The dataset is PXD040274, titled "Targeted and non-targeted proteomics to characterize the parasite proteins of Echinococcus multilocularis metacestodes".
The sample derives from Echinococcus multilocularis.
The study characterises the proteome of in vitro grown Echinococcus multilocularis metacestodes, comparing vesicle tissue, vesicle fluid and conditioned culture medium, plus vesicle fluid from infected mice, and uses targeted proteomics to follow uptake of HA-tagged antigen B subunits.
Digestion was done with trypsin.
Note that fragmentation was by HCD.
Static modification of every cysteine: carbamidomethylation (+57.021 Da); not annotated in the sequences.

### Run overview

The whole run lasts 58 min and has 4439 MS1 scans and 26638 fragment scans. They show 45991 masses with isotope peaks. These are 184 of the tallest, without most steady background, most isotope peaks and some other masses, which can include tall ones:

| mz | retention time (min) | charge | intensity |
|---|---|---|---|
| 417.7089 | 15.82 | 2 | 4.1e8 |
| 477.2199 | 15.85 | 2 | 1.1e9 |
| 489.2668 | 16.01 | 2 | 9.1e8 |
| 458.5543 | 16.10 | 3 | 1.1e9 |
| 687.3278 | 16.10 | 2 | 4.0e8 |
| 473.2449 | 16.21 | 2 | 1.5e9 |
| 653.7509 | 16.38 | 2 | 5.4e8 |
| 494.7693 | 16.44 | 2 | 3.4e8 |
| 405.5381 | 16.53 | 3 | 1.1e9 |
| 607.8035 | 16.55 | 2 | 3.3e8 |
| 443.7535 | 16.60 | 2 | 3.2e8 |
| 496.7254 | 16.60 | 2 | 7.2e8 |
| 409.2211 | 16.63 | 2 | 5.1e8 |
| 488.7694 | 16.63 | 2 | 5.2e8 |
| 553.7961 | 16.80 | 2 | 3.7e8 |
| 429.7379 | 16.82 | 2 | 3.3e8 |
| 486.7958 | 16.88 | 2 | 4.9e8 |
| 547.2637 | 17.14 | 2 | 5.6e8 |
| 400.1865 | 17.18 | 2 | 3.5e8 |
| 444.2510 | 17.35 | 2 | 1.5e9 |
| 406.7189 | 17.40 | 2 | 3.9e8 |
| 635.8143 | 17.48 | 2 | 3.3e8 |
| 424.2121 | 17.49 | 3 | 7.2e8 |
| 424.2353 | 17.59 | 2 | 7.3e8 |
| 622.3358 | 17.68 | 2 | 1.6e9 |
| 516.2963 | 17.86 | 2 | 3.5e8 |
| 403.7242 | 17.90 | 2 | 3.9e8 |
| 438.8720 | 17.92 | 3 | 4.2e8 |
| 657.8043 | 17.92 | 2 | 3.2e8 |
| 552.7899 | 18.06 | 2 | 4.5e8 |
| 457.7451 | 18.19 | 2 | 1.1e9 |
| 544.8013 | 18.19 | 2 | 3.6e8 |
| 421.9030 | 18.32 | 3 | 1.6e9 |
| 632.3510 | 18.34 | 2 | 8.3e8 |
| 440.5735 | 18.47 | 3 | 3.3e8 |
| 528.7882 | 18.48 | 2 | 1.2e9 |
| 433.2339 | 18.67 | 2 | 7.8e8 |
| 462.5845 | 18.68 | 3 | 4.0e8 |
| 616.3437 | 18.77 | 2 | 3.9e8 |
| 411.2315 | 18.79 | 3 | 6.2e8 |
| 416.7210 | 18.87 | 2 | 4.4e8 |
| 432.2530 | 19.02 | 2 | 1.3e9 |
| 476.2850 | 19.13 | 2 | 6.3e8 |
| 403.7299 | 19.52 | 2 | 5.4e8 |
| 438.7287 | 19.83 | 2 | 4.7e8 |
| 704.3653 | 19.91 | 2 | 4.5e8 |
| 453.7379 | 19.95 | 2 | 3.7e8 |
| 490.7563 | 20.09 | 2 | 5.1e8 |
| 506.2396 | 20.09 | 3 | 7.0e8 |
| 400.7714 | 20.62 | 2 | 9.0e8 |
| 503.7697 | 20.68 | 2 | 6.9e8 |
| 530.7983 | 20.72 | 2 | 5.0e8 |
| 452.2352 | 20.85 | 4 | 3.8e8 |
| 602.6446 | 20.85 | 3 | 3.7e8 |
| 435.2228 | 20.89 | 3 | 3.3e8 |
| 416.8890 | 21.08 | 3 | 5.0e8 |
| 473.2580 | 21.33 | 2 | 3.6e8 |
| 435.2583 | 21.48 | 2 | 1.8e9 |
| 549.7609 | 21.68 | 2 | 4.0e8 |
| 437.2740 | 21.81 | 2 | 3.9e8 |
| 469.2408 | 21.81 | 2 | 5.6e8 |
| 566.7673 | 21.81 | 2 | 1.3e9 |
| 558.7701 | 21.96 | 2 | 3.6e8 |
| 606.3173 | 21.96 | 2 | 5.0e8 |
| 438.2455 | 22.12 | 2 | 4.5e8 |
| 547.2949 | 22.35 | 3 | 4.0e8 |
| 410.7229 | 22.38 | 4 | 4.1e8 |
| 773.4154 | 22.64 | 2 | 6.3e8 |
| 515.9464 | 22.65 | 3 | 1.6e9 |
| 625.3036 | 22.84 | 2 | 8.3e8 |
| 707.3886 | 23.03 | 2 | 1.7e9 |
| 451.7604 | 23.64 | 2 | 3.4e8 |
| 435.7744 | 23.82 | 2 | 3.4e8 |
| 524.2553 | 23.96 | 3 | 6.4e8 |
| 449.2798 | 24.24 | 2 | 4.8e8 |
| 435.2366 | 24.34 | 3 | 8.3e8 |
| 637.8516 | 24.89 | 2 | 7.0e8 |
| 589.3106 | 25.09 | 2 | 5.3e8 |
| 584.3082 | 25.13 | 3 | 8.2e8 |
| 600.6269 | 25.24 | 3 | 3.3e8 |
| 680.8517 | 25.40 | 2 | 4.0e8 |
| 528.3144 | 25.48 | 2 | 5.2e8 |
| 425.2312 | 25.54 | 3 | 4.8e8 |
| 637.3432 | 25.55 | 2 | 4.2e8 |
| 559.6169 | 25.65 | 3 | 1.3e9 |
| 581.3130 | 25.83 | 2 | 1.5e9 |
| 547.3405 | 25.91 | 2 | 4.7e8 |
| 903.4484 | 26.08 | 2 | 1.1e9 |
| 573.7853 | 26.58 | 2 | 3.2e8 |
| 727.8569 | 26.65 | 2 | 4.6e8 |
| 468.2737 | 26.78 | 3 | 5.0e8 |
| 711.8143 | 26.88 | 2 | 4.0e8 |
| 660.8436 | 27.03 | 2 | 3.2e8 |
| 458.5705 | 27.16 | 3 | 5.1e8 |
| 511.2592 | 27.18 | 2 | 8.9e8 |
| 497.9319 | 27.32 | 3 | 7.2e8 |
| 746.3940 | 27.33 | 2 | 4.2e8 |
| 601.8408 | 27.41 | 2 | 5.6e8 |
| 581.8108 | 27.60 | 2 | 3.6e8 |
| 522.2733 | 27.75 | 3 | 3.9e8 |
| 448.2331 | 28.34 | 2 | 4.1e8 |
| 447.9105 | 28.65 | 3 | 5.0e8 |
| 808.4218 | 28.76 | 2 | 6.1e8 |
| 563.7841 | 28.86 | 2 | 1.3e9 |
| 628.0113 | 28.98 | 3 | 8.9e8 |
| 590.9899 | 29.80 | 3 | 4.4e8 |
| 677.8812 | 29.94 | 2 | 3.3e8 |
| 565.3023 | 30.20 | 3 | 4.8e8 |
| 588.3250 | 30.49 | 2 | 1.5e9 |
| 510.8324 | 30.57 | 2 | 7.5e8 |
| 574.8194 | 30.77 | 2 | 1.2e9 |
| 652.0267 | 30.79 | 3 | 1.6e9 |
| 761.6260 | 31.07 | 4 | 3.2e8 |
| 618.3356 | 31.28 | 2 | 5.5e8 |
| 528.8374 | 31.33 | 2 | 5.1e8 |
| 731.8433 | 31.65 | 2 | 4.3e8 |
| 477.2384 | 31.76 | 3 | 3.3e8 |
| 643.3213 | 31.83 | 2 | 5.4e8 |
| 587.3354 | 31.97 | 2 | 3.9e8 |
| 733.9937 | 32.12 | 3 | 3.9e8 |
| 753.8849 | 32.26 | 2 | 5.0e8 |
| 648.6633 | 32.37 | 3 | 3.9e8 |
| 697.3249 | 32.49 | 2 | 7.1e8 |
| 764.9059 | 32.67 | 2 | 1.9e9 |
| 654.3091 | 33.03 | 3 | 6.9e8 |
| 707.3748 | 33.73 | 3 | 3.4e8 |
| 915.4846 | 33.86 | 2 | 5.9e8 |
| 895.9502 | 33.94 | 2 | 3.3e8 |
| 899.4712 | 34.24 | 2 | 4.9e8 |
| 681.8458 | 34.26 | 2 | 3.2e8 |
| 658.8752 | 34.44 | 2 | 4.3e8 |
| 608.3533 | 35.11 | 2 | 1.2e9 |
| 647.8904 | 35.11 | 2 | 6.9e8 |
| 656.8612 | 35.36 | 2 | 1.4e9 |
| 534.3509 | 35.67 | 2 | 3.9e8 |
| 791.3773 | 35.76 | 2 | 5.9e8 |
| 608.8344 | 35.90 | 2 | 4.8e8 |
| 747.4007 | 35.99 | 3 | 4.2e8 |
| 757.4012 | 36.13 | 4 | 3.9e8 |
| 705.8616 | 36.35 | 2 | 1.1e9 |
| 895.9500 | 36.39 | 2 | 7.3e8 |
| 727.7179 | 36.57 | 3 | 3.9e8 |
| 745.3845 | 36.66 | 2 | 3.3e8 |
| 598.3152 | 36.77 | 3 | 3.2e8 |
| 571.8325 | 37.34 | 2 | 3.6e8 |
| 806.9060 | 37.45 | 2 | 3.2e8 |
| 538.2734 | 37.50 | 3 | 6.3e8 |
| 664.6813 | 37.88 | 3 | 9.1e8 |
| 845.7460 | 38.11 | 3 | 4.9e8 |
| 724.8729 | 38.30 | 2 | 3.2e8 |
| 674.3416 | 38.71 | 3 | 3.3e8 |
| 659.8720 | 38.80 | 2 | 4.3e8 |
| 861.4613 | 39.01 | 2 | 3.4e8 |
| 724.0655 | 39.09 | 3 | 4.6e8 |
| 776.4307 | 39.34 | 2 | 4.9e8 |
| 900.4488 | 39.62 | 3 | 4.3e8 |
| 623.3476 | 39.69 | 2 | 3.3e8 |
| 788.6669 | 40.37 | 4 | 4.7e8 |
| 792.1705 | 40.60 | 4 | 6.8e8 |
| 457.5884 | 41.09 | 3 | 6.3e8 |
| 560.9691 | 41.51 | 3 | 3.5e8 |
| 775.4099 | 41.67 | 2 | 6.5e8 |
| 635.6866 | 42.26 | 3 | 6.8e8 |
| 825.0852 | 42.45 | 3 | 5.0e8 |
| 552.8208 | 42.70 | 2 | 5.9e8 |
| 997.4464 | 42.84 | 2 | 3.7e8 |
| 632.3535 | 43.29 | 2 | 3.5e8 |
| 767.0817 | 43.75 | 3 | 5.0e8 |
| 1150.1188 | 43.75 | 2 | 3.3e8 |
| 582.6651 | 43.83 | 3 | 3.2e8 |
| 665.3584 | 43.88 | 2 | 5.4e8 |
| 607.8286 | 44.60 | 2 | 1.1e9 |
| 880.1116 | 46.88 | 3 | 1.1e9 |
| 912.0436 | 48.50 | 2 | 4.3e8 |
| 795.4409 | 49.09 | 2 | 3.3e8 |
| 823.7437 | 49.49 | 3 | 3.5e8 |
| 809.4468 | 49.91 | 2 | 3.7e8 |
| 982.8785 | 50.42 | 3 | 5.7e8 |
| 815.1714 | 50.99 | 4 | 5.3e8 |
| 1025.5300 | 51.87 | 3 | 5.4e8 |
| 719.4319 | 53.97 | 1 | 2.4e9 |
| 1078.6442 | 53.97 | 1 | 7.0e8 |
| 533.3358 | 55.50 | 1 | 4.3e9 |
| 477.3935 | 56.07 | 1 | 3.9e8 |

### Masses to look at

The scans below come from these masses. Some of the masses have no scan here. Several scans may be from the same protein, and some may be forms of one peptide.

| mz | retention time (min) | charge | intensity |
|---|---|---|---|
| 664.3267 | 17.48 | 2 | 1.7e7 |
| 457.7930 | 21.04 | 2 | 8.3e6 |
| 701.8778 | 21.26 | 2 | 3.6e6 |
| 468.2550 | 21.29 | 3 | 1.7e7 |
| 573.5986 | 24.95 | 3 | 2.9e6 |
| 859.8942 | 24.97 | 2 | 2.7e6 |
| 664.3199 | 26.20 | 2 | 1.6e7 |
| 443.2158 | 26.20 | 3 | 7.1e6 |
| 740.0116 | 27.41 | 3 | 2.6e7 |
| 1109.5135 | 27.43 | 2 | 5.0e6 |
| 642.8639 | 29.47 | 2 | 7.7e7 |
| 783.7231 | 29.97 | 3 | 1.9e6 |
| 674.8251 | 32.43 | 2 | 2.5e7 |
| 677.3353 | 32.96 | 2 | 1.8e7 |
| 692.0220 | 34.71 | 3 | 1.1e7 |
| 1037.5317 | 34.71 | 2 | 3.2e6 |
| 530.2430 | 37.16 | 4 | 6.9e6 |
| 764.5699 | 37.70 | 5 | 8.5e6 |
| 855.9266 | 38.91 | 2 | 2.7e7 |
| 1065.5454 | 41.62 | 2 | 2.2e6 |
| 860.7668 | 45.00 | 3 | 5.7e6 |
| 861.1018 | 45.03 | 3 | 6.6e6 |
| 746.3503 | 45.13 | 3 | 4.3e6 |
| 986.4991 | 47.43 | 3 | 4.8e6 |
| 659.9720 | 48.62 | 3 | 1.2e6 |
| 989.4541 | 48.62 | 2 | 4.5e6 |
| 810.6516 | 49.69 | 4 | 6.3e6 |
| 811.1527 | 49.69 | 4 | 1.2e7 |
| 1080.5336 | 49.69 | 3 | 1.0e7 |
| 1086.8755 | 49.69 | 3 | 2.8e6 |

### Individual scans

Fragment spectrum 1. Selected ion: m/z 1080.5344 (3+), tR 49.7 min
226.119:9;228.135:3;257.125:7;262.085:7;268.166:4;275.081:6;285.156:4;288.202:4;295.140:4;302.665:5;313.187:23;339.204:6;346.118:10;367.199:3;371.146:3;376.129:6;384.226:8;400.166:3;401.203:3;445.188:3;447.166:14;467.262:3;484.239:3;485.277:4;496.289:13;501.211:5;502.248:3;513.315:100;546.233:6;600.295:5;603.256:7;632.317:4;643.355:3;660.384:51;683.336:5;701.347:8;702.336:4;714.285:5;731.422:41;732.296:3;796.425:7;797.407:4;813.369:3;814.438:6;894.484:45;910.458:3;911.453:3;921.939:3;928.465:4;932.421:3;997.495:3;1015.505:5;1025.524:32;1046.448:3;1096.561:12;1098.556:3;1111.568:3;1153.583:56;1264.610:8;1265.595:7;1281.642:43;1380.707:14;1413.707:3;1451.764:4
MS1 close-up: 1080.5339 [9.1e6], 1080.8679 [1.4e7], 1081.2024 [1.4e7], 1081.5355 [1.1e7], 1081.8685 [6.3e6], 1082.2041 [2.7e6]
Fragment assignments: 288.202 = y2 +IR, 513.315 = y4 +PQ, 660.384 = y5 +F, 731.422 = y6 +A, 894.484 = y7 +Y, 1025.524 = y8 +M, 1096.561 = y9 +A, 1153.583 = y10 +G, 1281.642 = y11 +Q, 1380.707 = y12 +V, 313.187 = b3 +AQL, 384.226 = b4 +A, 485.277 = b5 +T, 600.295 = b6 +D, 701.347 = b7 +T, 814.438 = b8 +L, 928.465 = b9 +N, 1015.505 = b10 +S, 496.289 = y4-NH3, 643.355 = y5-NH3, 1264.610 = y11-NH3, 367.199 = b4-NH3, 467.262 = b5-H2O, 683.336 = b7-H2O, 796.425 = b8-H2O, 797.407 = b8-NH3, 910.458 = b9-H2O, 911.453 = b9-NH3, 997.495 = b10-H2O, 1111.568 = b11-NH3, 226.119 = internal PQ, 228.135 = internal LN, 257.125 = internal QGA, 262.085 = internal TC, 275.081 = internal CN, 285.156 = internal NAV, 339.204 = internal PQI, 346.118 = internal CNA, 376.129 = internal TCN, 401.203 = internal LATD, 445.188 = internal CNAV, 447.166 = internal TCNA
Possible sequences:
#1 AQLATDTLNSLEGVTCNAVQGAMYAFPQIR (confidence 0.99)
Protein: alanine transaminase (EmuJ_000317500, A0A068XV98)

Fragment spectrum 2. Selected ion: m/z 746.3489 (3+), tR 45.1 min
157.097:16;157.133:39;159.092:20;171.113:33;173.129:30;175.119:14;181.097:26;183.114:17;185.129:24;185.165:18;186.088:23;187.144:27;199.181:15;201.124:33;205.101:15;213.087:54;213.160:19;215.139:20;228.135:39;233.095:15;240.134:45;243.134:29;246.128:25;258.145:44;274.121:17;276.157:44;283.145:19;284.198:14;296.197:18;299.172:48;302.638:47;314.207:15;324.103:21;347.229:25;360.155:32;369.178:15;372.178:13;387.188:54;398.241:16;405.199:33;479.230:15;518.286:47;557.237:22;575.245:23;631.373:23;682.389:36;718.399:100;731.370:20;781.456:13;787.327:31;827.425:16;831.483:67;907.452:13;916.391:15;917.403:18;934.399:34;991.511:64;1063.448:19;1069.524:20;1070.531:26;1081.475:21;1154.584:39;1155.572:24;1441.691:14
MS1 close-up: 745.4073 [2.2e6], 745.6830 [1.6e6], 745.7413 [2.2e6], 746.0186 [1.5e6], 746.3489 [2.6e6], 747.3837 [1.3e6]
Fragment assignments: 276.157 = y2 +EK, 405.199 = y3 +E, 518.286 = y4 +L, 631.373 = y5 +L, 718.399 = y6 +S, 831.483 = y7 +L, 991.511 = y8 +C, 1154.584 = y9 +Y, 258.145 = b2 +EK, 575.245 = b5 +GME, 787.327 = b7 +PD, 934.399 = b8 +F, 1081.475 = b9 +F, 387.188 = y3-H2O, 240.134 = b2-H2O, 557.237 = b5-H2O, 916.391 = b8-H2O, 1063.448 = b9-H2O, 173.129 = internal LS-CO, 183.114 = internal LS-H2O, 201.124 = internal LS, 213.087 = internal PD, 215.139 = internal LE-CO, 243.134 = internal LE, 246.128 = internal CL-CO, 274.121 = internal CL, 296.197 = internal LSL-H2O, 314.207 = internal LSL, 324.103 = internal YC, 360.155 = internal PDF, 372.178 = internal LEE
Possible sequences:
#1 EKGMEPDFFYCLSLLEEK picked at isotope +2 (confidence 0.99)
Protein: alanine transaminase (EmuJ_000317500, A0A068XV98)

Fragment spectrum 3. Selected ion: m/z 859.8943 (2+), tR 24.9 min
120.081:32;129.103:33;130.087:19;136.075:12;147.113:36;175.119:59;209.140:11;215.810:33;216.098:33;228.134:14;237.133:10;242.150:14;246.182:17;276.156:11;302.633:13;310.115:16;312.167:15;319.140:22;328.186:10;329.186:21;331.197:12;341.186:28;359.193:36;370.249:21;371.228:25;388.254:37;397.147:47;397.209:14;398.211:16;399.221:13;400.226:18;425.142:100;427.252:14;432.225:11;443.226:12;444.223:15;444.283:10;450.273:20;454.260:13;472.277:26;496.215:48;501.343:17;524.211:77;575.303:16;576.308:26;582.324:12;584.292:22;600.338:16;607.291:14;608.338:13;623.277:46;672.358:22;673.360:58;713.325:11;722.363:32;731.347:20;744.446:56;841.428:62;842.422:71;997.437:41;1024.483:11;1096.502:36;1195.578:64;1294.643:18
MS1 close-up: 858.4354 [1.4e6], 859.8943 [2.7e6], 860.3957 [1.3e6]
Fragment assignments: 147.113 = y1 +K, 246.182 = y2 +V, 450.273 = y4 +GF, 608.338 = y6 +GT, 997.437 = y9 +CDN, 1096.502 = y10 +V, 1195.578 = y11 +V, 1294.643 = y12 +V, 425.142 = b4, 524.211 = b5 +V, 623.277 = b6 +V, 129.103 = y1-H2O, 130.087 = y1-NH3, 397.147 = a4, 496.215 = a5, 216.098 = internal GTG, 310.115 = internal GDH, 120.081 = Imm-F
Possible sequences:
#1 DGDHVVVCDNGTGFVK (confidence 0.99)
Protein: Actin protein 2 B (EmuJ_000801400, A0A068YDY9)

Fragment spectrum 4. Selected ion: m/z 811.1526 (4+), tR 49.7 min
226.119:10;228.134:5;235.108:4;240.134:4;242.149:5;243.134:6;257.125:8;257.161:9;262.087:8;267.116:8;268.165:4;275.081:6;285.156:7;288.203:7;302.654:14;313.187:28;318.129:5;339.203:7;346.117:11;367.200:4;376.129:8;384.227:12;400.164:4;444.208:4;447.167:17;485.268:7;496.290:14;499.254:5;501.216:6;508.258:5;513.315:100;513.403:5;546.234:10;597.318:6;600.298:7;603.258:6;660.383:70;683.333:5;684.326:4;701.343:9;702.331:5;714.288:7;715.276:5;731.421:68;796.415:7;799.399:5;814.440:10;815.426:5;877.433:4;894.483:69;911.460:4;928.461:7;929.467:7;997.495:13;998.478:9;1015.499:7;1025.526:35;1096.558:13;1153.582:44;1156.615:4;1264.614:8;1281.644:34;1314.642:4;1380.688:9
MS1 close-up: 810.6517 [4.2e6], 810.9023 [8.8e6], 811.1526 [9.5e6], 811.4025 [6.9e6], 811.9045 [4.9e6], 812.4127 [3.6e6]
Fragment assignments: 288.203 = y2 +IR, 513.315 = y4 +PQ, 257.161 = y4^2, 660.383 = y5 +F, 731.421 = y6 +A, 894.483 = y7 +Y, 1025.526 = y8 +M, 1096.558 = y9 +A, 1153.582 = y10 +G, 1281.644 = y11 +Q, 313.187 = b3 +AQL, 384.227 = b4 +A, 485.268 = b5 +T, 600.298 = b6 +D, 701.343 = b7 +T, 814.440 = b8 +L, 1015.499 = b10 +NS, 1314.642 = b13 +LEG, 496.290 = y4-NH3, 1264.614 = y11-NH3, 367.200 = b4-NH3, 683.333 = b7-H2O, 684.326 = b7-NH3, 796.415 = b8-H2O, 997.495 = b10-H2O, 998.478 = b10-NH3, 226.119 = internal PQ, 228.134 = internal LN, 235.108 = internal YA, 242.149 = internal QL, 243.134 = internal LE, 257.125 = internal QGA, 262.087 = internal TC, 275.081 = internal CN, 285.156 = internal NAV, 318.129 = internal TDT, 339.203 = internal PQI, 346.117 = internal CNA, 376.129 = internal TCN, 444.208 = internal DTLN, 447.167 = internal TCNA
Possible sequences:
#1 AQLATDTLNSLEGVTCNAVQGAMYAFPQIR picked at isotope +2 (confidence 0.95)
Protein: alanine transaminase (EmuJ_000317500, A0A068XV98)

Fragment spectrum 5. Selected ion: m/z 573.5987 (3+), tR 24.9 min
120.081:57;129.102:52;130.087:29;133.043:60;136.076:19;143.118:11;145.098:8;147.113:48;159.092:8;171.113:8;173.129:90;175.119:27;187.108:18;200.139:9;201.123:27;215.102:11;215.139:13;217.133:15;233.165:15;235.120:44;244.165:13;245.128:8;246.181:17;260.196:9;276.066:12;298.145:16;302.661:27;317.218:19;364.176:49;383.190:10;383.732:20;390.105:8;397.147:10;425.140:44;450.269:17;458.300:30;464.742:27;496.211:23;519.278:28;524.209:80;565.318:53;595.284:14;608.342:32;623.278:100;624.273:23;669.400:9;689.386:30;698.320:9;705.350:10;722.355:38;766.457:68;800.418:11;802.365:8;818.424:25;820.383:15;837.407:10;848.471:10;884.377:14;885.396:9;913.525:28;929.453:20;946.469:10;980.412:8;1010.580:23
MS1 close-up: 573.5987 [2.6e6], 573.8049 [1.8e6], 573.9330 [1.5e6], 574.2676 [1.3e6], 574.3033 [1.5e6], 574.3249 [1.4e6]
Same neutral mass as scan 3, in a different charge state and at about the same time. Recurring here: that scan's b4, b5, b6, y1, y2, y4 and y6.
Fragment assignments: 147.113 = y1 +K, 246.181 = y2 +V, 450.269 = y4 +GF, 608.342 = y6 +GT, 837.407 = y8 +DN, 425.140 = b4, 524.209 = b5 +V, 623.278 = b6 +V, 129.102 = y1-H2O, 130.087 = y1-NH3, 705.350 = y7-NH3, 820.383 = y8-NH3, 980.412 = y9-NH3, 397.147 = a4, 496.211 = a5, 595.284 = a6, 390.105 = internal CDN, 120.081 = Imm-F, 133.043 = Imm-C(cam)
Possible sequences:
#1 DGDHVVVCDNGTGFVK (confidence 0.99)
Protein: Actin protein 2 B (EmuJ_000801400, A0A068YDY9)
Probably mixed in: HPFPGPGLAVR (2+, m/z 574.32): 175.119 = y1, 235.120 = b2, 669.400 = y7, 766.457 = y8, 913.525 = y9, 1010.580 = y10

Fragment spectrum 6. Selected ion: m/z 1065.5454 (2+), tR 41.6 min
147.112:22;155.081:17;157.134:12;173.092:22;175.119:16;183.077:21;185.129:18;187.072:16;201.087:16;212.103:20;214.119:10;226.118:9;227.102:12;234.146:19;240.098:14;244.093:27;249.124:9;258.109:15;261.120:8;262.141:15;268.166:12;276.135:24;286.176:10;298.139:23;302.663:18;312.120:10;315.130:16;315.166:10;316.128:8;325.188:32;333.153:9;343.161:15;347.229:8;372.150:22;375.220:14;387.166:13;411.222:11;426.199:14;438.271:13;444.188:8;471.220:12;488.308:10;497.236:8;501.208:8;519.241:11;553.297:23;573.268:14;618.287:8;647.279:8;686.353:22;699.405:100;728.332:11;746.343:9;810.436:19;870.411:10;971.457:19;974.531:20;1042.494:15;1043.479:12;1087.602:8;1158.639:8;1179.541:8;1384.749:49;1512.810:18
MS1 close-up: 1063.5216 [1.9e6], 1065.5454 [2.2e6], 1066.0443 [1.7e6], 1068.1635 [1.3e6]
Fragment assignments: 147.112 = y1 +K, 262.141 = y2 +D, 375.220 = y3 +I, 488.308 = y4 +L, 699.405 = y6 +PN, 974.531 = y8 +FQ, 1087.602 = y9 +L, 1158.639 = y10 +A, 1384.749 = y12 +PE, 1512.810 = y14 +GA, 214.119 = b3 +VGG, 343.161 = b4 +E, 471.220 = b5 +Q, 618.287 = b6 +F, 746.343 = b8 +GA, 1043.479 = b11 +PEA, 810.436 = y7-NH3, 728.332 = b8-H2O, 315.166 = a4, 226.118 = internal GAP, 244.093 = internal GGE, 276.135 = internal FGA, 298.139 = internal APE, 315.130 = internal GEQ, 325.188 = internal PNL, 333.153 = internal QFG, 372.150 = internal GGEQ, 411.222 = internal PEAL, 438.271 = internal PNLI, 553.297 = internal PNLID, 686.353 = internal PEALFQ
Possible sequences:
#1 VGGEQFGAPEALFQPNLIDK (confidence 0.99)
Protein: Actin protein 2 B (EmuJ_000801400, A0A068YDY9)

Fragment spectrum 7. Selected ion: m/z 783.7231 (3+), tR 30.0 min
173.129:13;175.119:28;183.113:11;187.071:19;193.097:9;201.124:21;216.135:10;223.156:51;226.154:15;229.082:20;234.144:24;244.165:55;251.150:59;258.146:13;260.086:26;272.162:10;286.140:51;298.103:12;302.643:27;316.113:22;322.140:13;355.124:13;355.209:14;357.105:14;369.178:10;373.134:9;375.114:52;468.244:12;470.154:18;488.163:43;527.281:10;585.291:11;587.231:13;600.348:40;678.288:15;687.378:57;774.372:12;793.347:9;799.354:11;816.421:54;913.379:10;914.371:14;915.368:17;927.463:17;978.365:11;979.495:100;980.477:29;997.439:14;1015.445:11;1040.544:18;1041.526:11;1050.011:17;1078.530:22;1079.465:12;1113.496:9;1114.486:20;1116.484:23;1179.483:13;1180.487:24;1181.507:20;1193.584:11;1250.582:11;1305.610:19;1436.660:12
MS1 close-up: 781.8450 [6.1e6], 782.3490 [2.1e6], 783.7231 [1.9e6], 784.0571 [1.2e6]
Fragment assignments: 355.209 = y3 +HAK, 585.291 = y5 +TE, 927.463 = y8 +NID, 1040.544 = y9 +L, 1050.011 = y18^2, 251.150 = b2 +HL, 793.347 = b6, 997.439 = b8 +FG, 1181.507 = b10 +PS, 201.124 = y2-NH3, 816.421 = b14-H2O^2, 223.156 = a2
Possible sequences:
#1 HLYDYTFGPSKLNIDTEHAK (confidence 0.90)
Protein: Actin protein 2 B (EmuJ_000801400, A0A068YDY9)

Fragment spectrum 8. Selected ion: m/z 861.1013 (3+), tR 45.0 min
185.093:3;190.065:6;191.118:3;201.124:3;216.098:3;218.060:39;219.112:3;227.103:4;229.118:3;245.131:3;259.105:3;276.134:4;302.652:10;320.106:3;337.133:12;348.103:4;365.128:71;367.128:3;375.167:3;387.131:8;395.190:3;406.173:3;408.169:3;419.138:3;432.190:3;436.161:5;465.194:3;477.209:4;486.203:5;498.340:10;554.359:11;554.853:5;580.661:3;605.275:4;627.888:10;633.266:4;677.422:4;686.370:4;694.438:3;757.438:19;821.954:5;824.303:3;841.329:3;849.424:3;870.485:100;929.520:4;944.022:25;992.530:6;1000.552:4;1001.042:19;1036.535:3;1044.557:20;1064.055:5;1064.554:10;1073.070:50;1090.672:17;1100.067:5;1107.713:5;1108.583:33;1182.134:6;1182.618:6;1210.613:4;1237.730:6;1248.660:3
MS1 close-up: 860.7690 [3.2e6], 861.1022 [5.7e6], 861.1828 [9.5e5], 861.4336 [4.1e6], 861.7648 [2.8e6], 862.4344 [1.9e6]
Fragment assignments: 498.340 = y4, 554.359 = y10^2, 627.888 = y11^2 +F, 677.422 = y12^2 +V, 757.438 = y13^2 +C, 821.954 = y14^2 +E, 870.485 = y15^2 +P, 944.022 = y16^2 +F, 1001.042 = y17^2 +N, 1044.557 = y18^2 +S, 1073.070 = y19^2 +G, 1108.583 = y20^2 +A, 218.060 = b2 +CG, 365.128 = b3 +F, 436.161 = b4 +A, 841.329 = b8, 694.438 = y6-NH3, 1090.672 = y10-NH3, 1237.730 = y11-NH3, 992.530 = y17-NH3^2, 1064.055 = y19-H2O^2, 1064.554 = y19-NH3^2, 1100.067 = y20-NH3^2, 824.303 = b8-NH3, 190.065 = a2, 337.133 = a3, 408.169 = a4, 185.093 = internal PS, 191.118 = internal FA-CO, 216.098 = internal AGS, 219.112 = internal FA, 227.103 = internal PE, 245.131 = internal FP, 259.105 = internal GSN, 276.134 = internal GFA, 387.131 = internal PEC, 406.173 = internal GSNF, 486.203 = internal PECV, 633.266 = internal PECVF
Possible sequences:
#1 CGFAGSNFPECVFPSVLGRPILR picked at isotope +1 (confidence 0.99)
Protein: Actin protein 2 B (EmuJ_000801400, A0A068YDY9)

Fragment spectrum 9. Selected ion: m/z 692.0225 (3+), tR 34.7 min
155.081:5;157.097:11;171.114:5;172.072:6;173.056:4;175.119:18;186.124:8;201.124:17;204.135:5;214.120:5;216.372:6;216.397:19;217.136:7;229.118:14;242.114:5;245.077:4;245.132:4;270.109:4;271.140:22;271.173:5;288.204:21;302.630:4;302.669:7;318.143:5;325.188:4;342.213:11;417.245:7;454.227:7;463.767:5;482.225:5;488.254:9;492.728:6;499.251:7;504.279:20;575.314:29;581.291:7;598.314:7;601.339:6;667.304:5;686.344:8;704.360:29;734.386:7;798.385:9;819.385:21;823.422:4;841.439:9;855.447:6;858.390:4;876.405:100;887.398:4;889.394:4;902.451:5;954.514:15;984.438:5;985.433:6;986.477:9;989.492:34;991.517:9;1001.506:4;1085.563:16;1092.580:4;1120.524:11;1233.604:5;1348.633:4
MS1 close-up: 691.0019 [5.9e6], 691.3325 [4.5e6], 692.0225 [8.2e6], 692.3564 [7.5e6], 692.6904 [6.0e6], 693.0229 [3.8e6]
Fragment assignments: 175.119 = y1 +R, 288.204 = y2 +L, 417.245 = y3 +E, 504.279 = y4 +S, 575.314 = y5 +A, 704.360 = y6 +E, 819.385 = y7 +D, 876.405 = y8 +G, 989.492 = y9 +I, 1120.524 = y10 +M, 1233.604 = y11 +L, 1348.633 = y12 +D, 902.451 = y16^2, 157.097 = b2 +VG, 271.140 = b3 +N, 499.251 = b5 +VE, 598.314 = b6 +V, 841.439 = b8 +KD, 954.514 = b9 +L, 1085.563 = b10 +M, 271.173 = y2-NH3, 858.390 = y8-H2O, 482.225 = b5-NH3, 581.291 = b6-NH3, 823.422 = b8-H2O, 686.344 = prec-NH3^3, 171.114 = internal IG, 172.072 = internal GN, 173.056 = internal GD, 186.124 = internal NV-CO, 201.124 = internal VE-CO, 214.120 = internal NV, 217.136 = internal LM-CO, 229.118 = internal VE, 245.077 = internal DE, 245.132 = internal LM, 488.254 = internal KDLM
Possible sequences:
#1 VGNVEVKDLMIGDEASELR (confidence 0.99)
Protein: Actin protein 2 B (EmuJ_000801400, A0A068YDY9)

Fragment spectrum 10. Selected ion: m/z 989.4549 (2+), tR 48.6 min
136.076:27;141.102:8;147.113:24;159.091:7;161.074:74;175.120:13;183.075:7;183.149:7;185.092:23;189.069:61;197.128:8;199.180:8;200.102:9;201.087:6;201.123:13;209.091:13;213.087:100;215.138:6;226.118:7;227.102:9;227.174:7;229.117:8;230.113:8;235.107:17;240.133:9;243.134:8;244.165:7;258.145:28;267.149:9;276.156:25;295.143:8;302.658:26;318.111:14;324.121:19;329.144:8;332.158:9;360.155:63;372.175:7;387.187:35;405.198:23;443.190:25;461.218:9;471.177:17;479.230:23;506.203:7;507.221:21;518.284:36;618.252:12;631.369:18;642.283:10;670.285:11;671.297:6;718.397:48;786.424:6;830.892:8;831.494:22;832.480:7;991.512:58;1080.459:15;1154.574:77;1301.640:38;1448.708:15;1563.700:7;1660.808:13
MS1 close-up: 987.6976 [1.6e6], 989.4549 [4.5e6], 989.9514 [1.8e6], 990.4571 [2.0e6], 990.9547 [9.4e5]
Fragment assignments: 147.113 = y1 +K, 276.156 = y2 +E, 405.198 = y3 +E, 518.284 = y4 +L, 631.369 = y5 +L, 718.397 = y6 +S, 991.512 = y8 +CL, 1154.574 = y9 +Y, 1301.640 = y10 +F, 1448.708 = y11 +F, 1660.808 = y13 +PD, 830.892 = y13^2, 189.069 = b2 +GM, 318.111 = b3 +E, 258.145 = y2-H2O, 387.187 = y3-H2O, 161.074 = a2, 185.092 = internal PD-CO, 199.180 = internal LL-CO, 201.123 = internal LS, 209.091 = internal EP-H2O, 213.087 = internal PD, 215.138 = internal LE-CO, 227.102 = internal EP, 227.174 = internal LL, 243.134 = internal LE, 267.149 = internal FF-CO, 295.143 = internal FF, 360.155 = internal PDF, 372.175 = internal LEE, 507.221 = internal PDFF, 670.285 = internal PDFFY, 136.076 = Imm-Y
Possible sequences:
#1 GMEPDFFYCLSLLEEK (confidence 0.99)
Protein: alanine transaminase (EmuJ_000317500, A0A068XV98)

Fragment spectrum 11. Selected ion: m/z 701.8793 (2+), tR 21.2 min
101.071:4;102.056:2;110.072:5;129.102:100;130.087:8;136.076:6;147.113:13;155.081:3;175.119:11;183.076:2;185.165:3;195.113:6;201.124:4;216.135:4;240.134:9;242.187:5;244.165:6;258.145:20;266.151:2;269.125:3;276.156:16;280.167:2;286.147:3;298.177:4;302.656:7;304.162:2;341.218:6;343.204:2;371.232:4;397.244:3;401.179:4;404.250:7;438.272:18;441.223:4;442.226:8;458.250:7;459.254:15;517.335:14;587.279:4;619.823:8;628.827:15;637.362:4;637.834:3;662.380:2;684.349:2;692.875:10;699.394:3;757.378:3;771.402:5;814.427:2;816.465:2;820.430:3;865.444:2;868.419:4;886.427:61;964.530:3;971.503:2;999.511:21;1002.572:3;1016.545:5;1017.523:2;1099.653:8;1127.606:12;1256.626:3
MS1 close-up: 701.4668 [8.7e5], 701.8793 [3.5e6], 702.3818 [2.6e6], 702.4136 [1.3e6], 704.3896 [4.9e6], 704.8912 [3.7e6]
Fragment assignments: 147.113 = y1 +K, 276.156 = y2 +E, 404.250 = y3 +K, 517.335 = y4 +L, 637.362 = y11^2, 401.179 = b3 +ERD, 587.279 = b5 +SV, 771.402 = b7 +LA, 886.427 = b8 +D, 999.511 = b9 +L, 1127.606 = b10 +K, 628.827 = b11^2 +E, 129.102 = y1-H2O, 130.087 = y1-NH3, 258.145 = y2-H2O, 269.125 = b2-NH3, 868.419 = b8-H2O, 619.823 = b11-H2O^2, 102.056 = a1, 692.875 = prec-H2O^2, 242.187 = internal LK, 371.232 = internal LKE
Possible sequences:
#1 ERDSVLADLKEK (confidence 0.99)
Protein: alanine transaminase (EmuJ_000317500, A0A068XV98)

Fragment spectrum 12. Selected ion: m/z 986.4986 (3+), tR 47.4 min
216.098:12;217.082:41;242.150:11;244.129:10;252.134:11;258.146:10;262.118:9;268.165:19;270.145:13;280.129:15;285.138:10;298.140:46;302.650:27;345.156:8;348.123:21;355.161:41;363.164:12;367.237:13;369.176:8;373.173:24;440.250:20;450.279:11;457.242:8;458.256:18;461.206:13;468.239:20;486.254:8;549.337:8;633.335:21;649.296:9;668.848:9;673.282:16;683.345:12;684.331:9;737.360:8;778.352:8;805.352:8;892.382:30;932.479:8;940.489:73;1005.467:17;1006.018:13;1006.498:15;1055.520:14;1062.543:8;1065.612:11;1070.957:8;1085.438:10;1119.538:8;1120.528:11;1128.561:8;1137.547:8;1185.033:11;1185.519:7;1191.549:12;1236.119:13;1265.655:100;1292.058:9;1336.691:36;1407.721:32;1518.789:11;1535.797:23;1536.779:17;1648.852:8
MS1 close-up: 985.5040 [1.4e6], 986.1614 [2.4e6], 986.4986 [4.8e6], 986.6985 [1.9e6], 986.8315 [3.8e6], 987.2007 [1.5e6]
Fragment assignments: 457.242 = y3 +FYK, 683.345 = y5 +PE, 940.489 = y7 +TR, 1055.520 = y8 +D, 1265.655 = y10 +PI, 633.335 = y10^2, 1336.691 = y11 +A, 668.848 = y11^2, 1407.721 = y12 +A, 1535.797 = y13 +Q, 1648.852 = y14 +I, 932.479 = y16^2 +NT, 1006.018 = y17^2 +F, 1062.543 = y18^2 +L, 1236.119 = y21^2 +SEM, 217.082 = b2 +ES, 373.173 = b4 +VG, 486.254 = b5 +I, 285.138 = y4-NH3^2, 1518.789 = y13-NH3, 298.140 = b3-H2O, 355.161 = b4-H2O, 468.239 = b5-H2O, 684.331 = b7-H2O, 1128.561 = b21-H2O^2, 216.098 = internal NT, 242.150 = internal IQ, 244.129 = internal SVG, 258.146 = internal GIS, 262.118 = internal FN, 345.156 = internal FNT-H2O, 348.123 = internal SEM, 363.164 = internal FNT, 461.206 = internal ISEM
Possible sequences:
#1 ESVGISEMLFNTIQAAPIDTRPEFYK picked at isotope +1 (confidence 0.99)
Protein: Actin protein 2 B (EmuJ_000801400, A0A068YDY9)

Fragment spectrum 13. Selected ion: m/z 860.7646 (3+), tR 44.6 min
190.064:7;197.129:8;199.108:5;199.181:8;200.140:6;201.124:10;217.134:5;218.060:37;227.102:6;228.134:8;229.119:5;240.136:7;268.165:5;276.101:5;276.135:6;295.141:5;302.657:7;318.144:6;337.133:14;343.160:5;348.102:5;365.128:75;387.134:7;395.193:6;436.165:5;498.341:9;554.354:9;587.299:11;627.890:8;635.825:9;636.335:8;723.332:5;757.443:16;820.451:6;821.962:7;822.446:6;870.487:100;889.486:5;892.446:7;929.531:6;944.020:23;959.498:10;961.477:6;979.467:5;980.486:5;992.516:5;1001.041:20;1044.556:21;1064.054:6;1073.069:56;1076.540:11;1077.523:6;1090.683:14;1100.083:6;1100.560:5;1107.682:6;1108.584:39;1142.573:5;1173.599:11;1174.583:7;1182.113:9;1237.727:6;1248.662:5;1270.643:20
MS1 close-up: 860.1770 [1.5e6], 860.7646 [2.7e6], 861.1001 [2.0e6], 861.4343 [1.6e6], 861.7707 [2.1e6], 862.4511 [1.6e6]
Fragment assignments: 498.341 = y4, 554.354 = y10^2, 627.890 = y11^2 +F, 757.443 = y13^2 +CV, 821.962 = y14^2 +E, 870.487 = y15^2 +P, 944.020 = y16^2 +F, 1001.041 = y17^2 +N, 1044.556 = y18^2 +S, 1073.069 = y19^2 +G, 1108.584 = y20^2 +A, 1182.113 = y21^2 +F, 218.060 = b2 +CG, 365.128 = b3 +F, 436.165 = b4 +A, 1090.683 = y10-NH3, 1064.054 = y19-H2O^2, 1100.083 = y20-NH3^2, 1173.599 = y21-NH3^2, 190.064 = a2, 337.133 = a3, 199.108 = internal PE-CO, 227.102 = internal PE, 276.135 = internal GFA, 387.134 = internal PEC
Possible sequences:
#1 CGFAGSNFPECVFPSVLGRPILR (confidence 0.99)
Protein: Actin protein 2 B (EmuJ_000801400, A0A068YDY9)

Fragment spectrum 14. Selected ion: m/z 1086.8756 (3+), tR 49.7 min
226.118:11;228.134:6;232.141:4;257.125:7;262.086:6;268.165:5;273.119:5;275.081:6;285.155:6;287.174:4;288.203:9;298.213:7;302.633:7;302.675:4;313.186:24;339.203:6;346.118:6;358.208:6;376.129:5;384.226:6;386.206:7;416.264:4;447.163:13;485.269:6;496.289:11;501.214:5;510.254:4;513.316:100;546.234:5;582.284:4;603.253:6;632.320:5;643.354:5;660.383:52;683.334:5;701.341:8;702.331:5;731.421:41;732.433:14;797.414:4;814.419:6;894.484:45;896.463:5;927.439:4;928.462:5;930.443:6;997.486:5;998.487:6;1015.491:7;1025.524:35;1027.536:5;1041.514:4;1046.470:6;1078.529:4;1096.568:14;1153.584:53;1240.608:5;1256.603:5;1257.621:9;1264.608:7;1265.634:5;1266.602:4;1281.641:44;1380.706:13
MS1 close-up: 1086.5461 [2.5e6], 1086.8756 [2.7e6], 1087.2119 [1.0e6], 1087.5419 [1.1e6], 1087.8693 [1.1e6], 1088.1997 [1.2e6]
Fragment assignments: 288.203 = y2 +IR, 416.264 = y3 +Q, 513.316 = y4 +P, 660.383 = y5 +F, 731.421 = y6 +A, 894.484 = y7 +Y, 1041.514 = y8 +M[+15.9949], 313.186 = b3 +AQL, 384.226 = b4 +A, 485.269 = b5 +T, 701.341 = b7 +DT, 814.419 = b8 +L, 928.462 = b9 +N, 1015.491 = b10 +S, 1257.621 = b12 +LE, 496.289 = y4-NH3, 643.354 = y5-NH3, 582.284 = b6-H2O, 683.334 = b7-H2O, 797.414 = b8-NH3, 997.486 = b10-H2O, 998.487 = b10-NH3, 1240.608 = b12-NH3, 226.118 = internal PQ, 228.134 = internal LN, 257.125 = internal QGA, 262.086 = internal TC, 275.081 = internal CN, 285.155 = internal NAV, 339.203 = internal PQI, 346.118 = internal CNA, 376.129 = internal TCN, 447.163 = internal TCNA
Possible sequences:
#1 AQLATDTLNSLEGVTCNAVQGAM[+15.9949]YAFPQIR picked at isotope +3 (confidence 0.85)
Protein: alanine transaminase (EmuJ_000317500, A0A068XV98)

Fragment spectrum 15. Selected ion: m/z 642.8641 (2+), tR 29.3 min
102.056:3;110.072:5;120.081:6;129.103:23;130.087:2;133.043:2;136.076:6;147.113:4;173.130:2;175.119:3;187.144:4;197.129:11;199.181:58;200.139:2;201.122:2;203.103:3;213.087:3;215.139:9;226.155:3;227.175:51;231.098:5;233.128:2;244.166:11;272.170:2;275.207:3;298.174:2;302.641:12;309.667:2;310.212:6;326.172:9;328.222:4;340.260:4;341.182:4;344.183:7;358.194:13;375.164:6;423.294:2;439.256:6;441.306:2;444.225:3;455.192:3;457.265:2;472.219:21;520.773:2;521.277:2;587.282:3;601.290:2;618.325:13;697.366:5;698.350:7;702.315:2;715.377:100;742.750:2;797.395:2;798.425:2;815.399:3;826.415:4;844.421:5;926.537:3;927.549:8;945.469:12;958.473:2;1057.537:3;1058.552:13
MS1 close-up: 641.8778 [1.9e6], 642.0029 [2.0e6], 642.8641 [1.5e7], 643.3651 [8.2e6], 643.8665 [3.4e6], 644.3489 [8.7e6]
Fragment assignments: 147.113 = y1 +K, 244.166 = y2 +P, 521.277 = y4 +YN, 618.325 = y5 +P, 309.667 = y5^2, 715.377 = y6 +P, 358.194 = y6^2, 844.421 = y7 +E, 945.469 = y8 +T, 1058.552 = y9 +L, 227.175 = b2 +IL, 340.260 = b3 +L, 441.306 = b4 +T, 129.103 = y1-H2O, 130.087 = y1-NH3, 226.155 = y2-H2O, 341.182 = y3-NH3, 698.350 = y6-NH3, 826.415 = y7-H2O, 520.773 = y9-H2O^2, 423.294 = b4-H2O, 199.181 = a2, 187.144 = internal LT-CO, 197.129 = internal LT-H2O, 203.103 = internal TE-CO, 213.087 = internal TE-H2O, 215.139 = internal LT, 231.098 = internal TE, 310.212 = internal LLT-H2O, 326.172 = internal LTE-H2O, 328.222 = internal LLT, 344.183 = internal LTE, 375.164 = internal PYN, 457.265 = internal LLTE, 472.219 = internal PPYN, 102.056 = Imm-E, 136.076 = Imm-Y
Possible sequences:
#1 ILLTEPPYNPK (confidence 0.99)
Protein: Actin protein 2 B (EmuJ_000801400, A0A068YDY9)

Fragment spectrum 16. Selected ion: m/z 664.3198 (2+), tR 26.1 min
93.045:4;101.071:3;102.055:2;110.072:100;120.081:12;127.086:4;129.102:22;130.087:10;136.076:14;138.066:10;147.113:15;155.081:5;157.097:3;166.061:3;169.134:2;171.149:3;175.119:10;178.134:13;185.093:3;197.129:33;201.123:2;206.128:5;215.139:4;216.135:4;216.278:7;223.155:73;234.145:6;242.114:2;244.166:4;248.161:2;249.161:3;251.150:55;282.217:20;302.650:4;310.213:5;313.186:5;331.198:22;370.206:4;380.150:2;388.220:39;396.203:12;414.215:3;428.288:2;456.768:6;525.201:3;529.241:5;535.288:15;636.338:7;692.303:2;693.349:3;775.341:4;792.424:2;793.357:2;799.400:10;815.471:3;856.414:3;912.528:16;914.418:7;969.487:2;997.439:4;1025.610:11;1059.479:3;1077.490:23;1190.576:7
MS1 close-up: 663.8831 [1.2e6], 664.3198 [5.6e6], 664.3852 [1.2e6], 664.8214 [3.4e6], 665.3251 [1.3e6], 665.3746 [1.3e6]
Compared with scan 7, the neutral mass is about 1021.52 Da lighter. Shared peaks include that scan's b2, b6 and b8.
Fragment assignments: 147.113 = y1 +K, 234.145 = y2 +S, 331.198 = y3 +P, 388.220 = y4 +G, 535.288 = y5 +F, 636.338 = y6 +T, 799.400 = y7 +Y, 914.418 = y8 +D, 1077.490 = y9 +Y, 1190.576 = y10 +L, 251.150 = b2 +HL, 414.215 = b3 +Y, 529.241 = b4 +D, 692.303 = b5 +Y, 793.357 = b6 +T, 997.439 = b8 +FG, 129.102 = y1-H2O, 130.087 = y1-NH3, 216.135 = y2-H2O, 313.186 = y3-H2O, 370.206 = y4-H2O, 1059.479 = y9-H2O, 396.203 = b3-H2O, 775.341 = b6-H2O, 223.155 = a2, 127.086 = internal GP-CO, 155.081 = internal GP, 157.097 = internal PS-CO, 185.093 = internal PS, 242.114 = internal GPS, 110.072 = Imm-H, 120.081 = Imm-F, 136.076 = Imm-Y
Possible sequences:
#1 HLYDYTFGPSK (confidence 0.99)
Protein: Actin protein 2 B (EmuJ_000801400, A0A068YDY9)

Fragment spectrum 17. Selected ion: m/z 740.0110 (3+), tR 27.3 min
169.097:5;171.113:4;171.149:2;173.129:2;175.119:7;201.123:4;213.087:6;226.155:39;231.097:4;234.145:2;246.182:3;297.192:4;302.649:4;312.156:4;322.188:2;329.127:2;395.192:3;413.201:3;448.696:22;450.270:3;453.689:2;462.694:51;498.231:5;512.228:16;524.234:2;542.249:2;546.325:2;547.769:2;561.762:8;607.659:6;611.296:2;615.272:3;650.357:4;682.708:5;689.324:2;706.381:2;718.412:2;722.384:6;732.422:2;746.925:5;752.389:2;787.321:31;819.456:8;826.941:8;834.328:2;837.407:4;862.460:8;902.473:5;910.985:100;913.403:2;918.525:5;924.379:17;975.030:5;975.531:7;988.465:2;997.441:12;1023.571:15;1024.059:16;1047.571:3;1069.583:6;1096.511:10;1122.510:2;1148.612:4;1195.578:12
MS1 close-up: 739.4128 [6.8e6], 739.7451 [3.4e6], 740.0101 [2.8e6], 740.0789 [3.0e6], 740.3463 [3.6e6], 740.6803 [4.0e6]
Compared with scan 5, the neutral mass is about 499.24 Da heavier. The peaks in common include scan 5's y2, y4 and y8. Moved by the same mass: that scan's b4 to 924.379 (b8 here), b6 to 1122.510 (b10 here).
Fragment assignments: 246.182 = y2 +VK, 450.270 = y4 +GF, 722.384 = y7 +NGT, 837.407 = y8 +D, 997.441 = y9 +C, 1096.511 = y10 +V, 1195.578 = y11 +V, 615.272 = b5, 787.321 = b7 +GD, 924.379 = b8 +H, 462.694 = b8^2, 512.228 = b9^2 +V, 1122.510 = b10 +V, 561.762 = b10^2, 611.296 = b11^2 +V, 453.689 = b8-H2O^2, 201.123 = a2
Possible sequences:
#1 [+42.0106]-SVDRDGDHVVVCDNGTGFVK (confidence 0.99)
Protein: Actin protein 2 B (EmuJ_000801400, A0A068YDY9)
Probably mixed in: ETVTEVSSVQALSK (2+, m/z 739.39): 231.097 = b2, 234.145 = y2, 546.325 = y5, 732.422 = y7, 819.456 = y8, 918.525 = y9, 1047.571 = y10, 1148.612 = y11

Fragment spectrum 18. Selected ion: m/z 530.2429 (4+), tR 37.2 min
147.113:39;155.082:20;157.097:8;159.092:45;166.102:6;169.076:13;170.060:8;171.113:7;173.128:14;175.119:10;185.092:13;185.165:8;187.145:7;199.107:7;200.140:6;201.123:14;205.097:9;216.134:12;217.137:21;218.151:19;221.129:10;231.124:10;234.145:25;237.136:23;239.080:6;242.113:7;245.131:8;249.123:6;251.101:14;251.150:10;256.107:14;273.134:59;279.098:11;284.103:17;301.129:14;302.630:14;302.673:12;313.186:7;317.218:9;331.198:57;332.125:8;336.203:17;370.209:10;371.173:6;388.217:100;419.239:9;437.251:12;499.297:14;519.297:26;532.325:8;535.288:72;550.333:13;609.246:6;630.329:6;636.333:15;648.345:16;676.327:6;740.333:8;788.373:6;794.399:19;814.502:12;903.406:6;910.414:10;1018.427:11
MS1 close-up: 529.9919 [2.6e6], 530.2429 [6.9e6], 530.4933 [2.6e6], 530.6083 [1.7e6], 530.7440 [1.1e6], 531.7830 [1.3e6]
Fragment assignments: 147.113 = y1 +K, 234.145 = y2 +S, 331.198 = y3 +P, 166.102 = y3^2, 388.217 = y4 +G, 535.288 = y5 +F, 636.333 = y6 +T, 301.129 = b2 +NW, 216.134 = y2-H2O, 313.186 = y3-H2O, 157.097 = y3-H2O^2, 370.209 = y4-H2O, 284.103 = b2-NH3, 273.134 = a2, 155.082 = internal GP, 185.092 = internal PS, 205.097 = internal FG, 221.129 = internal TF-CO, 242.113 = internal GPS, 249.123 = internal TF, 251.101 = internal YD-CO, 251.150 = internal HL, 279.098 = internal YD, 159.092 = Imm-W
Possible sequences:
#1 NWDDMKHLYDYTFGPSK picked at isotope +1 (confidence 0.90)
Protein: Actin protein 2 B (EmuJ_000801400, A0A068YDY9)

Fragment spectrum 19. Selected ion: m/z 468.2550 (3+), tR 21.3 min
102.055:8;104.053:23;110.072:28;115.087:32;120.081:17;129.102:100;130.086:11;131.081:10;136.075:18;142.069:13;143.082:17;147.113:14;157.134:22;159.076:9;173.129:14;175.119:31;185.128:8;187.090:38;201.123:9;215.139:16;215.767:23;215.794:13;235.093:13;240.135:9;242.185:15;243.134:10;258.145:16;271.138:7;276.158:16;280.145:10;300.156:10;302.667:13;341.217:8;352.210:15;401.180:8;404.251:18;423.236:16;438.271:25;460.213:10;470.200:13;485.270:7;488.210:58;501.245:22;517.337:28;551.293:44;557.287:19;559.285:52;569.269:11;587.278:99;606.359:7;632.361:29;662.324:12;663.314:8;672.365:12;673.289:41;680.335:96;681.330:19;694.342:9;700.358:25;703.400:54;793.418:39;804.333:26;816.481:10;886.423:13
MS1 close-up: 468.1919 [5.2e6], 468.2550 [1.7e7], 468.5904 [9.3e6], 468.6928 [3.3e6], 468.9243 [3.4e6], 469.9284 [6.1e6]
Same neutral mass as scan 11, at another charge and at about the same time. Recurring here: scan 11's b3, b5, b8, y1, y2, y3 and y4.
Fragment assignments: 147.113 = y1 +K, 276.158 = y2 +E, 404.251 = y3 +K, 517.337 = y4 +L, 632.361 = y5 +D, 703.400 = y6 +A, 352.210 = y6^2, 816.481 = y7 +L, 401.180 = b3 +ERD, 488.210 = b4 +S, 587.278 = b5 +V, 700.358 = b6 +L, 886.423 = b8 +AD, 129.102 = y1-H2O, 130.086 = y1-NH3, 258.145 = y2-H2O, 470.200 = b4-H2O, 569.269 = b5-H2O, 102.055 = a1, 460.213 = a4, 559.285 = a5, 672.365 = a6, 300.156 = internal LAD
Possible sequences:
#1 ERDSVLADLKEK (confidence 0.99)
Protein: alanine transaminase (EmuJ_000317500, A0A068XV98)

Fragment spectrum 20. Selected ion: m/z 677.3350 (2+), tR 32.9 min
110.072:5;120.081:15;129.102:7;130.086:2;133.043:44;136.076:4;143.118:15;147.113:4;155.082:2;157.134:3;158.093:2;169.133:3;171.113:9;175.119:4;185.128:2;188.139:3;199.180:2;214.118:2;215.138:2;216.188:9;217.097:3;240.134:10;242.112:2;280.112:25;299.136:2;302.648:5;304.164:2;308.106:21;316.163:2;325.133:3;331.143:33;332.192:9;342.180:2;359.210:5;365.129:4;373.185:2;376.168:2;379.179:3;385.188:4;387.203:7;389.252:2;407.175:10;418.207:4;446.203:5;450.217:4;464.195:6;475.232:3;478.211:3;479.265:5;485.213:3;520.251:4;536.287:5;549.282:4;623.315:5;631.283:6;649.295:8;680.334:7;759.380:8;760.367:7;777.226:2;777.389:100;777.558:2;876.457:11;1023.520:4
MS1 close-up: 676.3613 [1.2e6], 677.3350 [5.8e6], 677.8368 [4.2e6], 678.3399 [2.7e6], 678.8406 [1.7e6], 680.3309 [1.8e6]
Fragment assignments: 147.113 = y1 +K, 332.192 = y3 +GQ, 479.265 = y4 +F, 536.287 = y5 +G, 623.315 = y6 +S, 680.334 = y7 +G, 777.389 = y8 +P, 876.457 = y9 +V, 1023.520 = y10 +F, 171.113 = b2 +GI, 331.143 = b3 +C, 478.211 = b4 +F, 129.102 = y1-H2O, 130.086 = y1-NH3, 759.380 = y8-H2O, 760.367 = y8-NH3, 143.118 = a2, 450.217 = a4, 155.082 = internal PG, 242.112 = internal PGS, 280.112 = internal CF-CO, 299.136 = internal PGSG, 308.106 = internal CF, 407.175 = internal CFV, 446.203 = internal PGSGF, 120.081 = Imm-F, 133.043 = Imm-C(cam)
Possible sequences:
#1 GICFVPGSGFGQK (confidence 0.99)
Protein: alanine transaminase (EmuJ_000317500, A0A068XV98)

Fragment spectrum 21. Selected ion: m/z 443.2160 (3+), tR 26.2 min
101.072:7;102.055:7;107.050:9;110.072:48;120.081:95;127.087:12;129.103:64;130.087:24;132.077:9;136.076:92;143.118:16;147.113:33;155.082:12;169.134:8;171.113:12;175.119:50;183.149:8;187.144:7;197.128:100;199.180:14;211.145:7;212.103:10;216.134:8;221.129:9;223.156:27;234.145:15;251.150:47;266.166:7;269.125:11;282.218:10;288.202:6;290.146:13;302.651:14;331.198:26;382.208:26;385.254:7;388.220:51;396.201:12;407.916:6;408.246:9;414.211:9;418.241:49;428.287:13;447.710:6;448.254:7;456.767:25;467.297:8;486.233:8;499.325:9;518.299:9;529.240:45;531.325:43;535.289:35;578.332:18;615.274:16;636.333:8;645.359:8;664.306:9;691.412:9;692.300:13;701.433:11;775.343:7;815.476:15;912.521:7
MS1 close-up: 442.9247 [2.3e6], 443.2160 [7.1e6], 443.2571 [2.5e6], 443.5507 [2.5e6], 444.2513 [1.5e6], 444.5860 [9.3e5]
The same neutral mass as scan 16, in a different charge state and at about the same time. Shared peaks include scan 16's b4, b5, y1, y2, y3, y4, y5 and y6.
Fragment assignments: 147.113 = y1 +K, 234.145 = y2 +S, 331.198 = y3 +P, 388.220 = y4 +G, 535.289 = y5 +F, 636.333 = y6 +T, 251.150 = b2 +HL, 414.211 = b3 +Y, 529.240 = b4 +D, 692.300 = b5 +Y, 129.103 = y1-H2O, 130.087 = y1-NH3, 216.134 = y2-H2O, 396.201 = b3-H2O, 775.343 = b6-H2O, 223.156 = a2, 664.306 = a5, 127.087 = internal GP-CO, 155.082 = internal GP, 110.072 = Imm-H, 120.081 = Imm-F, 136.076 = Imm-Y
Possible sequences:
#1 HLYDYTFGPSK (confidence 0.99)
Protein: Actin protein 2 B (EmuJ_000801400, A0A068YDY9)

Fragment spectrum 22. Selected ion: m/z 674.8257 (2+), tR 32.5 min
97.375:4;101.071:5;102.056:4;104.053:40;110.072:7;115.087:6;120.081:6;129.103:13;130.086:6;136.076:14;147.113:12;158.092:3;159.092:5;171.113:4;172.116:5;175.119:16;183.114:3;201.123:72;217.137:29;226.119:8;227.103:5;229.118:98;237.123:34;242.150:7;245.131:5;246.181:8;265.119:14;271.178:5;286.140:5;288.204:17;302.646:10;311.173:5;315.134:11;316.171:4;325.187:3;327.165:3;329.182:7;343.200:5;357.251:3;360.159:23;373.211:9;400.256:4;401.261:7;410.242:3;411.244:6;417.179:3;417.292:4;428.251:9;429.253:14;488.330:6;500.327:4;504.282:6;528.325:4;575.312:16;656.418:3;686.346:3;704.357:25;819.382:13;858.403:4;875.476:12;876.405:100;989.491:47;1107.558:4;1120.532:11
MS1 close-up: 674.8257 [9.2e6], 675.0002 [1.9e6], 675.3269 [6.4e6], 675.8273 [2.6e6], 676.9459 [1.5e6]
Relative to scan 9, this peptide measures about 725.41 Da lighter. Shared peaks include scan 9's y2, y4, y5, y6, y7, y8, y9 and y10. Moved by the same mass: that scan's b10 to 360.159 (b3 here).
Fragment assignments: 175.119 = y1 +R, 288.204 = y2 +L, 504.282 = y4 +SE, 575.312 = y5 +A, 704.357 = y6 +E, 819.382 = y7 +D, 876.405 = y8 +G, 989.491 = y9 +I, 1120.532 = y10 +M, 229.118 = b2 +DL, 360.159 = b3 +M, 158.092 = y1-NH3, 271.178 = y2-NH3, 686.346 = y6-H2O, 858.403 = y8-H2O, 201.123 = a2, 171.113 = internal IG, 217.137 = internal LM-CO, 245.131 = internal LM, 286.140 = internal IGD, 417.179 = internal MIGD, 102.056 = Imm-E, 104.053 = Imm-M
Possible sequences:
#1 DLMIGDEASELR (confidence 0.99)
Protein: Actin protein 2 B (EmuJ_000801400, A0A068YDY9)

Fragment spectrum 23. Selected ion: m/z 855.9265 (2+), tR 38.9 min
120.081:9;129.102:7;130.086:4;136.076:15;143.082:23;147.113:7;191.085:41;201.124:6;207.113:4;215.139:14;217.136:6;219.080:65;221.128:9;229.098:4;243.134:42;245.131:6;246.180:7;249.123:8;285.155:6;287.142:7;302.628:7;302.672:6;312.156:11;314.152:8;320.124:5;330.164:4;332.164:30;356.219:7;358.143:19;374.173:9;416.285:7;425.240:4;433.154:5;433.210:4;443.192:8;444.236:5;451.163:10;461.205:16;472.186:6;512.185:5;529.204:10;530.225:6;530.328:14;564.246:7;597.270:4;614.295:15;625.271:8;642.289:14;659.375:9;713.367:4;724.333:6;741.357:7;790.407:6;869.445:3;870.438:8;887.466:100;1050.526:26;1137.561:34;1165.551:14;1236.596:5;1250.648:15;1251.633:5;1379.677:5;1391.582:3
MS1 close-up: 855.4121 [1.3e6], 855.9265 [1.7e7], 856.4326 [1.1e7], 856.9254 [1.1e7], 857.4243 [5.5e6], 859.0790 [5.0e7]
Fragment assignments: 147.113 = y1 +K, 246.180 = y2 +V, 416.285 = y4 +GI, 530.328 = y5 +N, 659.375 = y6 +E, 790.407 = y7 +M, 887.466 = y8 +P, 444.236 = y8^2, 1050.526 = y9 +Y, 1137.561 = y10 +S, 1250.648 = y11 +L, 1379.677 = y12 +E, 219.080 = b2 +SM, 332.164 = b3 +L, 461.205 = b4 +E, 129.102 = y1-H2O, 130.086 = y1-NH3, 869.445 = y8-H2O, 870.438 = y8-NH3, 314.152 = b3-H2O, 443.192 = b4-H2O, 191.085 = a2, 433.210 = a4, 201.124 = internal LS, 215.139 = internal LE-CO, 217.136 = internal ML-CO, 243.134 = internal LE, 245.131 = internal ML, 285.155 = internal NGI, 312.156 = internal ELS-H2O, 330.164 = internal ELS, 356.219 = internal LEL, 358.143 = internal PME, 374.173 = internal MLE, 472.186 = internal PMEN, 529.204 = internal PMENG, 642.289 = internal PMENGI, 136.076 = Imm-Y
Possible sequences:
#1 SMLELSYPMENGIVK (confidence 0.99)
Protein: Actin protein 2 B (EmuJ_000801400, A0A068YDY9)

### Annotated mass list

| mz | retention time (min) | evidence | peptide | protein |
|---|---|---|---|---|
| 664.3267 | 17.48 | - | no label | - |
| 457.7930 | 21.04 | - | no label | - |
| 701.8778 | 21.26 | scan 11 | ERDSVLADLKEK | alanine transaminase (A0A068XV98) |
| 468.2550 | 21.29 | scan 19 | ERDSVLADLKEK | alanine transaminase (A0A068XV98) |
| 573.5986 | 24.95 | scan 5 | DGDHVVVCDNGTGFVK | Actin protein 2 B (A0A068YDY9) |
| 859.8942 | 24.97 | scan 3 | DGDHVVVCDNGTGFVK | Actin protein 2 B (A0A068YDY9) |
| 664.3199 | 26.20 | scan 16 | HLYDYTFGPSK | Actin protein 2 B (A0A068YDY9) |
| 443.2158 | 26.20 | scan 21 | HLYDYTFGPSK | Actin protein 2 B (A0A068YDY9) |
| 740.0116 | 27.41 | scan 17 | [+42.0106]-SVDRDGDHVVVCDNGTGFVK | Actin protein 2 B (A0A068YDY9) |
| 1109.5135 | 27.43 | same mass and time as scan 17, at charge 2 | [+42.0106]-SVDRDGDHVVVCDNGTGFVK | Actin protein 2 B (A0A068YDY9) |
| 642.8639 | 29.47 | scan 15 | ILLTEPPYNPK | Actin protein 2 B (A0A068YDY9) |
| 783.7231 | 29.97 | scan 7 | HLYDYTFGPSKLNIDTEHAK | Actin protein 2 B (A0A068YDY9) |
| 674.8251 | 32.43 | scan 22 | DLMIGDEASELR | Actin protein 2 B (A0A068YDY9) |
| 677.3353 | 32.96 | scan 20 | GICFVPGSGFGQK | alanine transaminase (A0A068XV98) |
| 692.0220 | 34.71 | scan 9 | VGNVEVKDLMIGDEASELR | Actin protein 2 B (A0A068YDY9) |
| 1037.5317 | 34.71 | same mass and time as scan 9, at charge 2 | VGNVEVKDLMIGDEASELR | Actin protein 2 B (A0A068YDY9) |
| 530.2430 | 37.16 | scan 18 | NWDDMKHLYDYTFGPSK picked at isotope +1 | Actin protein 2 B (A0A068YDY9) |
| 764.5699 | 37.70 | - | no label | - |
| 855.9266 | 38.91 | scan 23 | SMLELSYPMENGIVK | Actin protein 2 B (A0A068YDY9) |
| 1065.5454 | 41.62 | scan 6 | VGGEQFGAPEALFQPNLIDK | Actin protein 2 B (A0A068YDY9) |
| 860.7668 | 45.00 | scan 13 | CGFAGSNFPECVFPSVLGRPILR | Actin protein 2 B (A0A068YDY9) |
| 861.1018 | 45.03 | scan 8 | CGFAGSNFPECVFPSVLGRPILR picked at isotope +1 | Actin protein 2 B (A0A068YDY9) |
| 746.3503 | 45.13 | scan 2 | EKGMEPDFFYCLSLLEEK picked at isotope +2 | alanine transaminase (A0A068XV98) |
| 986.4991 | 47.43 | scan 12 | ESVGISEMLFNTIQAAPIDTRPEFYK picked at isotope +1 | Actin protein 2 B (A0A068YDY9) |
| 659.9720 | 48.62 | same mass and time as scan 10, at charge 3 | GMEPDFFYCLSLLEEK | alanine transaminase (A0A068XV98) |
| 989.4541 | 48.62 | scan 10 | GMEPDFFYCLSLLEEK | alanine transaminase (A0A068XV98) |
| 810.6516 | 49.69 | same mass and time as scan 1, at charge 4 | AQLATDTLNSLEGVTCNAVQGAMYAFPQIR | alanine transaminase (A0A068XV98) |
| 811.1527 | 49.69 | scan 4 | AQLATDTLNSLEGVTCNAVQGAMYAFPQIR picked at isotope +2 | alanine transaminase (A0A068XV98) |
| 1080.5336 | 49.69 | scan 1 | AQLATDTLNSLEGVTCNAVQGAMYAFPQIR | alanine transaminase (A0A068XV98) |
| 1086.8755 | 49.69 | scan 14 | AQLATDTLNSLEGVTCNAVQGAM[+15.9949]YAFPQIR picked at isotope +3 | alanine transaminase (A0A068XV98) |

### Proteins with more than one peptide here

- Scans 1, 2, 4, 10, 11, 14, 19 and 20: 5 peptides of alanine transaminase (EmuJ_000317500, A0A068XV98). These scans cover residues 412-453 and 464-494 of its 587 residues.
- Scans 3, 5, 6, 7, 8, 9, 12, 13, 15, 16, 17, 18, 21, 22 and 23: 12 peptides of Actin protein 2 B (EmuJ_000801400, A0A068YDY9). These scans cover residues 2-44, 49-119 and 256-301 of its 396 residues.